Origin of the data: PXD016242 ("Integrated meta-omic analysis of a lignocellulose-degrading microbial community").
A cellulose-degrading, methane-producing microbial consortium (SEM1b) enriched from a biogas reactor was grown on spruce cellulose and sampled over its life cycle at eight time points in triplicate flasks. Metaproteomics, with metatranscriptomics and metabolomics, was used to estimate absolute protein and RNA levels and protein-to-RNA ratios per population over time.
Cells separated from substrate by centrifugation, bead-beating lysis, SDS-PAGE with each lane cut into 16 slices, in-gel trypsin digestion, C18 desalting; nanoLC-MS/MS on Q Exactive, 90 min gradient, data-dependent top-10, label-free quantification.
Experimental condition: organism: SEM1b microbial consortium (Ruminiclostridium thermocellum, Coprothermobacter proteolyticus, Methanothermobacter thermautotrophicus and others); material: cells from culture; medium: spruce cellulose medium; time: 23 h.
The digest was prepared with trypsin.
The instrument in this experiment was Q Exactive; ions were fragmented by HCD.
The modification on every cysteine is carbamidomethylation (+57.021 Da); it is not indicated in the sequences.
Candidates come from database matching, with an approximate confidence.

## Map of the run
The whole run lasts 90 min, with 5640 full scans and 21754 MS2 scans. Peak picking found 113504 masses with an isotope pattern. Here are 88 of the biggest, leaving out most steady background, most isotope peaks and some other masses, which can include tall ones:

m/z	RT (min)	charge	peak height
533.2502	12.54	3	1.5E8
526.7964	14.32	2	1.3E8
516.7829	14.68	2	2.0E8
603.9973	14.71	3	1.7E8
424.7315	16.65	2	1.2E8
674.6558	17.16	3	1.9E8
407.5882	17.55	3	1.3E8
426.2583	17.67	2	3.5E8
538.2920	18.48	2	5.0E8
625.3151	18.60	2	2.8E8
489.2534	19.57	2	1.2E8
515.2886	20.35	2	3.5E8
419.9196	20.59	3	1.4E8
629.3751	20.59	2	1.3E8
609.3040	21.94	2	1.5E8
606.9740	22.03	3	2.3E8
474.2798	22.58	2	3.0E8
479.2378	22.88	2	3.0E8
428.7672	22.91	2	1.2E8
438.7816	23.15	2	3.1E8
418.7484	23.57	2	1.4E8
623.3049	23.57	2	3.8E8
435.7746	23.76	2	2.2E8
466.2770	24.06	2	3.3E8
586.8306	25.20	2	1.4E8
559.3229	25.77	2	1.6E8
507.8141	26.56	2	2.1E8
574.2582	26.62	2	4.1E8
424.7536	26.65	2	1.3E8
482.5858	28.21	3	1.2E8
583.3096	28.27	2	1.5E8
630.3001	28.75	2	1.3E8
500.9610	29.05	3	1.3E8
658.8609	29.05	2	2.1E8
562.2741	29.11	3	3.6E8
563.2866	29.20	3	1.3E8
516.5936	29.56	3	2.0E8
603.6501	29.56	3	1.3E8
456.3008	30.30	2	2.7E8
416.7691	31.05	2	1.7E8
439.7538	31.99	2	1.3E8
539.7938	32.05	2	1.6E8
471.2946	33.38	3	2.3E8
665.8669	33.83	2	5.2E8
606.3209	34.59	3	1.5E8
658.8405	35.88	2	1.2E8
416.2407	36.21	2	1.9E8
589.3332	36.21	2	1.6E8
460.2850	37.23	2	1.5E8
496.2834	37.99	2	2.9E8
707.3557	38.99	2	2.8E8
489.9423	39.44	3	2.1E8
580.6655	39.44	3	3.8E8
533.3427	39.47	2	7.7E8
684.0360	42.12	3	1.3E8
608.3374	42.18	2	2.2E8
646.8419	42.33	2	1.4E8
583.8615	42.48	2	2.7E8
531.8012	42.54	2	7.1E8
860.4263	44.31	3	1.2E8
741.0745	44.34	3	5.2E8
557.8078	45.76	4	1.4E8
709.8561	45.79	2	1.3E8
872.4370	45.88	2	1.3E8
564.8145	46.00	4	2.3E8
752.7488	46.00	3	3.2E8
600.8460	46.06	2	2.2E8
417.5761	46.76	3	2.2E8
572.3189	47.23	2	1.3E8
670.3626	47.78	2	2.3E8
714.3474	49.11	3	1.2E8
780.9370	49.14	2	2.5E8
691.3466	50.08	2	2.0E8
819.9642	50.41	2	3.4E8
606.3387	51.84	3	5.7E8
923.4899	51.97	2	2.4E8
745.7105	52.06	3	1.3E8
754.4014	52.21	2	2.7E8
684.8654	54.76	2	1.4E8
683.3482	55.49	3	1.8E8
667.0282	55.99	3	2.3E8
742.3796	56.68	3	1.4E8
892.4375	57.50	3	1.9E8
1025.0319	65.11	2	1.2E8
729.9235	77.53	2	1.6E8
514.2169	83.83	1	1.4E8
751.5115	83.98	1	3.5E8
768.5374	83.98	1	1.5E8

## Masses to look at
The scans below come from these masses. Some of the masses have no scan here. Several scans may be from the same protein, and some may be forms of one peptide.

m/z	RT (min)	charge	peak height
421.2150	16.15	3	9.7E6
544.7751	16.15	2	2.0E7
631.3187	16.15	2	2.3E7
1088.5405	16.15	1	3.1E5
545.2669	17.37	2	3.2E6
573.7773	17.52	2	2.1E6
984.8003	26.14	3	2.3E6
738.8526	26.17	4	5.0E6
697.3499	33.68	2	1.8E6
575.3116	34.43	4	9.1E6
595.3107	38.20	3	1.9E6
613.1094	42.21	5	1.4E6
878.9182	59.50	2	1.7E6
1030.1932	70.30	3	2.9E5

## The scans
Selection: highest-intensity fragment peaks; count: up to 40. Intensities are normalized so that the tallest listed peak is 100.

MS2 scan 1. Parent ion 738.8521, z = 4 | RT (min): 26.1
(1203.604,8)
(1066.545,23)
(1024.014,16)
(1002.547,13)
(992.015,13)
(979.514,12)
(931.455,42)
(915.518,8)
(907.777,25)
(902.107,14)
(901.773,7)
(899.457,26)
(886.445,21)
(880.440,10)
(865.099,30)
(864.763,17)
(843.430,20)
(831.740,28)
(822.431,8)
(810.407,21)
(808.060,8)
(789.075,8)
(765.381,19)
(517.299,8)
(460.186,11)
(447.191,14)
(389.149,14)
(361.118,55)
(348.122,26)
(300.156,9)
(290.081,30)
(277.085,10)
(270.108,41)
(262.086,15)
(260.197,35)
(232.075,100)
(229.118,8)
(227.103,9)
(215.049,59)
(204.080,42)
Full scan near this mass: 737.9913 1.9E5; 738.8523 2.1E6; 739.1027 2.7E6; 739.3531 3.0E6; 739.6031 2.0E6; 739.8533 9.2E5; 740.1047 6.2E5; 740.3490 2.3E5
Assignments: {"y2": 260.197, "y5": 517.299, "y7": 765.381, "y9": 979.514, "y10": 1066.545, "y11": 1203.604, "y15 2+": 810.407, "y22 3+": 808.060, "y23 3+": 831.740, "y24 3+": 864.763, "y25 3+": 907.777, "b2": 232.075, "b3": 361.118, "b4": 460.186, "y9-CH4SO": 915.518, "y10-CH4SO": 1002.547, "a2": 204.080, "int. PE": 227.103, "int. EV": 229.118, "int. CE-CO": 262.086, "int. CE": 290.081, "int. EVA": 300.156, "int. CEV": 389.149, "y24 3+ iso1": 865.099}
Rank 1: ACEVAEM[+31.9898]VGKPEIAMTHSTITM[+15.9949]GAELK
Estimated confidence: 0.35
Runners-up: none close
Source protein: 5,10-methenyltetrahydromethanopterin hydrogenase (hmd, O27211, Methanothermobacter thermautotrophicus), if the peptide is right

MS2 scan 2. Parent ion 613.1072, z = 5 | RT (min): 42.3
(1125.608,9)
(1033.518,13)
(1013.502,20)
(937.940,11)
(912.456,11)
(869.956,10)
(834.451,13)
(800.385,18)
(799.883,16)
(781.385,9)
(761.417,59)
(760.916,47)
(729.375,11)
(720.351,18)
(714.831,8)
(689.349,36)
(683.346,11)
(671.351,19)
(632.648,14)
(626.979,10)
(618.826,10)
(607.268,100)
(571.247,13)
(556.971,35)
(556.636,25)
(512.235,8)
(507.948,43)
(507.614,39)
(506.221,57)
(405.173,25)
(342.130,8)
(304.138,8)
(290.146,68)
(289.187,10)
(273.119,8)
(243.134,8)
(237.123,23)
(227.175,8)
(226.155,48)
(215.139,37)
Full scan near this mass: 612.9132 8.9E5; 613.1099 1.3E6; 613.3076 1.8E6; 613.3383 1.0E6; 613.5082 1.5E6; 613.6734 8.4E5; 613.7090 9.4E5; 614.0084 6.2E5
Assignments: {"y2": 290.146, "y3": 405.173, "y4": 506.221, "y5": 607.268, "y5 2+": 304.138, "y6": 720.351, "b2": 243.134, "b17 3+": 632.648, "b19 2+": 1033.518, "b19 3+": 689.349, "b21 3+": 781.385, "y2-NH3": 273.119, "y16-H2O 2+": 937.940, "a2": 215.139, "int. PK": 226.155, "int. PED": 342.130, "int. PEDLG": 512.235}
Rank 1: ELPKPPEGAIHFTHPEDLGFEITTDDR
Estimated confidence: 0.90
Runners-up: none close
Source protein: 5,10-methenyltetrahydromethanopterin hydrogenase (hmd, O27211, Methanothermobacter thermautotrophicus)

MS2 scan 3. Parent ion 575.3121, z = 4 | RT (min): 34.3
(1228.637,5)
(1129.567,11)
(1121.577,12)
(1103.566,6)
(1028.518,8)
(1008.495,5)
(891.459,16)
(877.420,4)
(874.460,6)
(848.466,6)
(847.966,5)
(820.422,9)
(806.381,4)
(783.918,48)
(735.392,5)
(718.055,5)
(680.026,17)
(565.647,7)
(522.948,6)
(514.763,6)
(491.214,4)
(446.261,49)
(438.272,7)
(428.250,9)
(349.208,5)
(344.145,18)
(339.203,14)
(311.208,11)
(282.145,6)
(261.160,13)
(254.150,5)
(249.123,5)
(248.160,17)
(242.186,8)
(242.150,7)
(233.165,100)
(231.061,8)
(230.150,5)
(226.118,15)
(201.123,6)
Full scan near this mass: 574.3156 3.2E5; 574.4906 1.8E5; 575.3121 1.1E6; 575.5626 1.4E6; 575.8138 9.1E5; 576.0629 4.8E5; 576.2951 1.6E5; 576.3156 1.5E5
Assignments: {"y2": 248.160, "y3": 349.208, "y4": 446.261, "y7": 820.422, "y8": 891.459, "y9": 1028.518, "y9 2+": 514.763, "y10": 1129.567, "y11": 1228.637, "y14 2+": 735.392, "y15 2+": 783.918, "y15 3+": 522.948, "y16 2+": 847.966, "y16 3+": 565.647, "y19 3+": 680.026, "b2": 261.160, "b4": 491.214, "y2-H2O": 230.150, "y4-H2O": 428.250, "a2": 233.165, "int. VT": 201.123, "int. PGA": 226.118, "int. DD": 231.061, "int. GAI": 242.150, "int. IK": 242.186, "int. PGAI": 339.203, "int. IDD": 344.145, "int. PGAIV": 438.272, "y16 2+ iso1": 848.466}
Rank 1: FIDDIKPGAIVTHACTIPTTK
Estimated confidence: 0.99
Runners-up: none close
Source protein: 5,10-methenyltetrahydromethanopterin hydrogenase (hmd, O27211, Methanothermobacter thermautotrophicus)

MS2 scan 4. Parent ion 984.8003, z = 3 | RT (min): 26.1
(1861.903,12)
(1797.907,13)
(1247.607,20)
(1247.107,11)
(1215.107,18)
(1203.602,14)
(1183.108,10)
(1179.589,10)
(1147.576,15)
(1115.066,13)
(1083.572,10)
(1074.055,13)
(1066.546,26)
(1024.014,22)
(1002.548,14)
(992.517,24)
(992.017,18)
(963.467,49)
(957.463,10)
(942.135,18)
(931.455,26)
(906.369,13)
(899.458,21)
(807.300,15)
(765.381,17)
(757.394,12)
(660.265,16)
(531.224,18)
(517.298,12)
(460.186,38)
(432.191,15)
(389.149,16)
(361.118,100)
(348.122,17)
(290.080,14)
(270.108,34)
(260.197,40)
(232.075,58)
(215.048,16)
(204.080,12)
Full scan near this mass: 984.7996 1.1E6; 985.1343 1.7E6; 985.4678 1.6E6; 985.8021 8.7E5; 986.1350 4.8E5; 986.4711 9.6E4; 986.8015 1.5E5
Assignments: {"y2": 260.197, "y5": 517.298, "y17": 1861.903, "y17 2+": 931.455, "y19 2+": 1024.014, "y23 2+": 1247.107, "b2": 232.075, "b3": 361.118, "b4": 460.186, "b5": 531.224, "b6": 660.265, "b7": 807.300, "b8": 906.369, "y23-CH4SO 2+": 1215.107, "a2": 204.080, "a4": 432.191, "prec-CH4SO 3+": 963.467, "int. CE": 290.080, "int. AEM[+15.9949]": 348.122, "int. CEV": 389.149, "y23 2+ iso1": 1247.607}
Rank 1: ACEVAEM[+15.9949]VGKPEIAM[+31.9898]THSTITMGAELK
Estimated confidence: 0.20
Runners-up: ACEVAEM[+15.9949]VGKPEIAMTHSTITM[+31.9898]GAELK 0.15
Same sequence; the site is what is uncertain.
Source protein: 5,10-methenyltetrahydromethanopterin hydrogenase (hmd, O27211, Methanothermobacter thermautotrophicus), if the peptide is right

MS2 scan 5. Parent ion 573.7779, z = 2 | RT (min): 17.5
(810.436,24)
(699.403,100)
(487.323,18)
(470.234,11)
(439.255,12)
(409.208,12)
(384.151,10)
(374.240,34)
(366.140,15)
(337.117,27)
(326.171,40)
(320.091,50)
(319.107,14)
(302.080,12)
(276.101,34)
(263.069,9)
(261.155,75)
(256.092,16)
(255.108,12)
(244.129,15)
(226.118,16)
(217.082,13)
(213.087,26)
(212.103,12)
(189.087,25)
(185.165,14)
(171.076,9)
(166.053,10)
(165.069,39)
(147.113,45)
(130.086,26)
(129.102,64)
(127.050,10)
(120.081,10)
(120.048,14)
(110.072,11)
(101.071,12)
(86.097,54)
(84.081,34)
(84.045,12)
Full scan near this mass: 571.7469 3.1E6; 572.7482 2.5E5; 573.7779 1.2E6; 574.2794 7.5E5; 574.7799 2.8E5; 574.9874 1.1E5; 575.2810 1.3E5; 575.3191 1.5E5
Assignments: {"y1": 147.113, "y2": 261.155, "y3": 374.240, "y4": 487.323, "y6": 699.403, "b3": 320.091, "y1-H2O": 129.102, "y1-NH3": 130.086, "y2-NH3": 244.129, "y7-NH3": 810.436, "b3-CH4SO": 256.092, "b3-H2O": 302.080, "b4-CH4SO": 384.151, "int. PD": 213.087, "int. QP": 226.118, "int. DM[+15.9949]": 263.069, "int. M[+15.9949]Q": 276.101, "int. PDI": 326.171, "int. PDII": 439.255, "imm Q-NH3": 84.045, "imm K-NH3": 84.081, "imm L/I": 86.097, "imm Q": 101.071}
Rank 1: GDM[+15.9949]QPDIINK
Estimated confidence: 0.99
Runners-up: none close
Source protein: a variant or close relative of 5,10-methenyltetrahydromethanopterin hydrogenase (hmd, O27211, Methanothermobacter thermautotrophicus)

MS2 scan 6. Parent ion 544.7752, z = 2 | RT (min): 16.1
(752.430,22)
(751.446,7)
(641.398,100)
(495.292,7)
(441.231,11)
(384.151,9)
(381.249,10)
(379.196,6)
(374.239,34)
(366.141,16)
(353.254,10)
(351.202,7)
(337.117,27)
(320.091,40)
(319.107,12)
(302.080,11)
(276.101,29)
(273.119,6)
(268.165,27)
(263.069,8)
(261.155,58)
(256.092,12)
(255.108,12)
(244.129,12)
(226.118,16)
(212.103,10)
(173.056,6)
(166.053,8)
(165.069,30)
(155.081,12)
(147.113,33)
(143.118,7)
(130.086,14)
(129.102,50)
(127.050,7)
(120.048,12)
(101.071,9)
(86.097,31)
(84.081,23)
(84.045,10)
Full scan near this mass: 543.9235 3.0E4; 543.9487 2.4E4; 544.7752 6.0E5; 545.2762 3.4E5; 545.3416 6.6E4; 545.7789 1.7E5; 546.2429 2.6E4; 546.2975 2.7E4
Assignments: {"y1": 147.113, "y2": 261.155, "y3": 374.239, "y6": 641.398, "b2": 173.056, "b3": 320.091, "y1-H2O": 129.102, "y1-NH3": 130.086, "y2-NH3": 244.129, "y7-NH3": 752.430, "b3-CH4SO": 256.092, "b3-H2O": 302.080, "b4-CH4SO": 384.151, "int. PG": 155.081, "int. QP": 226.118, "int. DM[+15.9949]": 263.069, "int. PGI": 268.165, "int. M[+15.9949]Q": 276.101, "int. PGII": 381.249, "int. PGIIN": 495.292, "imm Q-NH3": 84.045, "imm K-NH3": 84.081, "imm L/I": 86.097, "imm Q": 101.071}
Rank 1: GDM[+15.9949]QPGIINK
Estimated confidence: 0.99
Runners-up: none close
Source protein: a variant or close relative of 5,10-methenyltetrahydromethanopterin hydrogenase (hmd, O27211, Methanothermobacter thermautotrophicus)

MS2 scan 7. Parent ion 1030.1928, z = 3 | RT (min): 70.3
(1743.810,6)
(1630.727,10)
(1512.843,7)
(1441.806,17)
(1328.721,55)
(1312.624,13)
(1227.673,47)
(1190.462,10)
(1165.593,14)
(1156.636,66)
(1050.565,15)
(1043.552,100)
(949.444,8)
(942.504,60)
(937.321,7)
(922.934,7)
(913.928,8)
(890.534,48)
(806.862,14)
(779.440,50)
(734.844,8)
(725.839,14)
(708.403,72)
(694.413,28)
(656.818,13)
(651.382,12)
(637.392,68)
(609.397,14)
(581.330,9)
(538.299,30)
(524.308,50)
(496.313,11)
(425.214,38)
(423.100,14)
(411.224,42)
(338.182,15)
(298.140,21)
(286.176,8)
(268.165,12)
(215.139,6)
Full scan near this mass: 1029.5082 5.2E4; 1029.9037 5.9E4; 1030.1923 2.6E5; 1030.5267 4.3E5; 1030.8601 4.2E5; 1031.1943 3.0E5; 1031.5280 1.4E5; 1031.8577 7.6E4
Assignments: {"y2": 338.182, "b4": 411.224, "b5": 524.308, "b6": 637.392, "b7": 694.413, "b9": 890.534, "b10": 1050.565, "b11": 1165.593, "b12": 1312.624, "b15": 1630.727, "b16": 1743.810, "a5": 496.313, "a6": 609.397, "int. LGP": 268.165, "int. ALT": 286.176, "int. PAE": 298.140, "int. CDM[+15.9949]": 423.100, "int. PAELLG": 581.330}
Rank 1: LPAELLGPVCDM[+15.9949]CSALTAITYAGILTYR as its M+3 isotope
Estimated confidence: 0.55
Runners-up: PLAELLGPVCDM[+15.9949]CSALTAITYAGILTYR as its M+3 isotope 0.35
The peaks leave doubt about the order of one residue pair.
Source protein: a variant or close relative of 5,10-methenyltetrahydromethanopterin hydrogenase (hmd, O27211, Methanothermobacter thermautotrophicus), if the peptide is right

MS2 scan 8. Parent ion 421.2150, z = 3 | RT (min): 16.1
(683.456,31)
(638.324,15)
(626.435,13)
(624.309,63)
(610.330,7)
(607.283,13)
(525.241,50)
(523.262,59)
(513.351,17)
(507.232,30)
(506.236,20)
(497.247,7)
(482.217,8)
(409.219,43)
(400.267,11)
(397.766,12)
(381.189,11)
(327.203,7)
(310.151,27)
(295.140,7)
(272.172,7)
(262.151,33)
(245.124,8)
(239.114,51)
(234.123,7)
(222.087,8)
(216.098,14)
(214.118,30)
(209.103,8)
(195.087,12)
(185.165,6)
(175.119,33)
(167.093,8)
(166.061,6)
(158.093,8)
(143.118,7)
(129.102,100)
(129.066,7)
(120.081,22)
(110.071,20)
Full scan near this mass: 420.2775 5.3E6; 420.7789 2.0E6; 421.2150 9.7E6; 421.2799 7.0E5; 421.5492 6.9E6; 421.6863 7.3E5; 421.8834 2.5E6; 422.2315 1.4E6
Assignments: {"y1": 175.119, "y2": 262.151, "y3": 409.219, "y4": 523.262, "y5": 624.309, "b2": 239.114, "b3": 310.151, "b4": 381.189, "b6": 525.241, "b7": 638.324, "y1-NH3": 158.093, "y2-NH3": 245.124, "y4-NH3": 506.236, "y5-NH3": 607.283, "b6-H2O": 507.232, "a6": 497.247, "a7": 610.330, "int. HA": 209.103, "int. TN": 216.098, "imm H": 110.071, "imm F": 120.081}
Rank 1: THAASGITNFSR
Estimated confidence: 0.99
Runners-up: none close
Source protein: 5,10-methenyltetrahydromethanopterin hydrogenase (hmd, O27211, Methanothermobacter thermautotrophicus)

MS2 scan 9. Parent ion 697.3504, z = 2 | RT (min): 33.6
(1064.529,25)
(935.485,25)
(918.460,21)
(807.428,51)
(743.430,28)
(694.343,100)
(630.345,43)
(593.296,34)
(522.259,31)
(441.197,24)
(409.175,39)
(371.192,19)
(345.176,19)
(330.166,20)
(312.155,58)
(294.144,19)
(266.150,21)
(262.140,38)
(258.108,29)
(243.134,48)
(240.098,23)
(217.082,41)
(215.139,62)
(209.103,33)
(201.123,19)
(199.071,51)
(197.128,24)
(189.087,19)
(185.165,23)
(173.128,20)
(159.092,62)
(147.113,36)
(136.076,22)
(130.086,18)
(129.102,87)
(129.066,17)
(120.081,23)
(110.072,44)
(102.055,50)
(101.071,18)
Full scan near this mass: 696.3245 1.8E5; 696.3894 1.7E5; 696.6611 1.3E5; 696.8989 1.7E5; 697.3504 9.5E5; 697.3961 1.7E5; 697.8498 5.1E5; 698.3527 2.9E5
Assignments: {"y1": 147.113, "y2": 262.140, "y3": 409.175, "y4": 522.259, "y5": 593.296, "y6": 694.343, "y7": 807.428, "y8": 935.485, "y9": 1064.529, "b2": 217.082, "b3": 330.166, "y1-H2O": 129.102, "y1-NH3": 130.086, "y3-CH4SO": 345.176, "y6-CH4SO": 630.345, "y7-CH4SO": 743.430, "y8-NH3": 918.460, "b2-H2O": 199.071, "b3-H2O": 312.155, "b4-H2O": 441.197, "a1": 102.055, "a2": 189.087, "int. SL-CO": 173.128, "int. LT-H2O": 197.128, "int. SL": 201.123, "int. LT": 215.139, "int. EQ-H2O": 240.098, "int. LE": 243.134, "int. EQ": 258.108, "int. LEQ": 371.192, "imm Q": 101.071}
Rank 1: ESLEQLTALM[+15.9949]DK
Estimated confidence: 0.99
Runners-up: none close
Source protein: a variant or close relative of 5,10-methenyltetrahydromethanopterin hydrogenase (hmd, O27211, Methanothermobacter thermautotrophicus)

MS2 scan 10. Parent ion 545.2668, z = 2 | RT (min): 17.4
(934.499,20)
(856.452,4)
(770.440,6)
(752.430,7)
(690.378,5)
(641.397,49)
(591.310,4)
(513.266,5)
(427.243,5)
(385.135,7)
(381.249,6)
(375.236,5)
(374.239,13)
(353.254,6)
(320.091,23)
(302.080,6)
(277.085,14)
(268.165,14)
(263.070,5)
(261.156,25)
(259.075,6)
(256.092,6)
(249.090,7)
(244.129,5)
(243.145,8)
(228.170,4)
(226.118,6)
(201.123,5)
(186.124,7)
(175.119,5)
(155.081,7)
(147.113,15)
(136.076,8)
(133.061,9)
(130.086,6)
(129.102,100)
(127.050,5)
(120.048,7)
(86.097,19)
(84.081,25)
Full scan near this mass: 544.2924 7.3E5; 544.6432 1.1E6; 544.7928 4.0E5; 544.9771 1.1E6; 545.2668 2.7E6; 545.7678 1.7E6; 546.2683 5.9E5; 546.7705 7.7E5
Against scan 6, this peptide measures about 0.98 Da heavier. The peaks in common include that scan's b3, y1, y2, y3 and y6.
Assignments: {"y1": 147.113, "y2": 261.156, "y3": 374.239, "y6": 641.397, "y7": 770.440, "b3": 320.091, "y1-H2O": 129.102, "y1-NH3": 130.086, "y2-H2O": 243.145, "y2-NH3": 244.129, "b3-CH4SO": 256.092, "b3-H2O": 302.080, "b4-CH4SO": 385.135, "prec-CH4SO 2+": 513.266, "int. PGI": 268.165, "int. PGII": 381.249, "imm K-NH3": 84.081, "imm L/I": 86.097}
Rank 1: GDM[+15.9949]Q[+0.9840]PGIINK
Estimated confidence: 0.99
Runners-up: none close
Source protein: a variant or close relative of 5,10-methenyltetrahydromethanopterin hydrogenase (hmd, O27211, Methanothermobacter thermautotrophicus)

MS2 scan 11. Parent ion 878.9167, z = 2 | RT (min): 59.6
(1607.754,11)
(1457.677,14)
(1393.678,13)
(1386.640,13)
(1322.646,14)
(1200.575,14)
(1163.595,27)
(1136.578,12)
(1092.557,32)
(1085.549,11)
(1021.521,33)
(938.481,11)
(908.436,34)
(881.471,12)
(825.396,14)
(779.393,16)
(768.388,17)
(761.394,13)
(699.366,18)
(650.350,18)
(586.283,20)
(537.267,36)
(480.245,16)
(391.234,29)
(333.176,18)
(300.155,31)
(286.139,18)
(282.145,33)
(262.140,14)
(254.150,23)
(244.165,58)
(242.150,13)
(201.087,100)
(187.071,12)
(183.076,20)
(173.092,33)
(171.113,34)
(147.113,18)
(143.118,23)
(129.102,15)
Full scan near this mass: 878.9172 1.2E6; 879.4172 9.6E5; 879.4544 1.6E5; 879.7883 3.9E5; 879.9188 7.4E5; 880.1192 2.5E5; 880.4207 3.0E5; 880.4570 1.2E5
Assignments: {"y1": 147.113, "y2": 244.165, "y3": 391.234, "y6": 825.396, "y7": 938.481, "y8": 1085.549, "y9": 1200.575, "y11": 1386.640, "y12": 1457.677, "b2": 201.087, "b3": 300.155, "y1-H2O": 129.102, "y6-CH4SO": 761.394, "y9-CH4SO": 1136.578, "y11-CH4SO": 1322.646, "y12-CH4SO": 1393.678, "b2-H2O": 183.076, "b3-H2O": 282.145, "a2": 173.092, "int. AV-CO": 143.118, "int. AV": 171.113, "int. AD": 187.071, "int. AVA": 242.150, "int. VAD": 286.139}
Rank 1: EAVADADFIM[+15.9949]TWFPK
Estimated confidence: 0.99
Runners-up: none close
Source protein: 5,10-methenyltetrahydromethanopterin hydrogenase (hmd, O27211, Methanothermobacter thermautotrophicus)

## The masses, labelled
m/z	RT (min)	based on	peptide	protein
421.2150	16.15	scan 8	THAASGITNFSR	hmd
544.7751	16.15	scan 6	GDM[+15.9949]QPGIINK	a variant or close relative of hmd
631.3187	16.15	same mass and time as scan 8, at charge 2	THAASGITNFSR	hmd
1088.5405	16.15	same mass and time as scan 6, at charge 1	GDM[+15.9949]QPGIINK	a variant or close relative of hmd
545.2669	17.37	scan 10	GDM[+15.9949]Q[+0.9840]PGIINK	a variant or close relative of hmd
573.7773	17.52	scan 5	GDM[+15.9949]QPDIINK	a variant or close relative of hmd
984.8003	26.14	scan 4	ACEVAEM[+15.9949]VGKPEIAM[+31.9898]THSTITMGAELK (only a guess)	hmd, if the peptide is right
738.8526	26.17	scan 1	ACEVAEM[+31.9898]VGKPEIAMTHSTITM[+15.9949]GAELK (only a guess)	hmd, if the peptide is right
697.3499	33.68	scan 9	ESLEQLTALM[+15.9949]DK	a variant or close relative of hmd
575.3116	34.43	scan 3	FIDDIKPGAIVTHACTIPTTK	hmd
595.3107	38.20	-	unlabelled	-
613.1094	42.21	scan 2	ELPKPPEGAIHFTHPEDLGFEITTDDR	hmd
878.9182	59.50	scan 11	EAVADADFIM[+15.9949]TWFPK	hmd
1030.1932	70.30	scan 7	LPAELLGPVCDM[+15.9949]CSALTAITYAGILTYR as its M+3 isotope (uncertain)	a variant or close relative of hmd, if the peptide is right

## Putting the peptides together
- Scans 2, 3, 5, 6, 8, 9, 10 and 11: 7 peptides of 5,10-methenyltetrahydromethanopterin hydrogenase (hmd, O27211, Methanothermobacter thermautotrophicus) or of its close relatives. Scans 1, 4 and 7 may belong here too.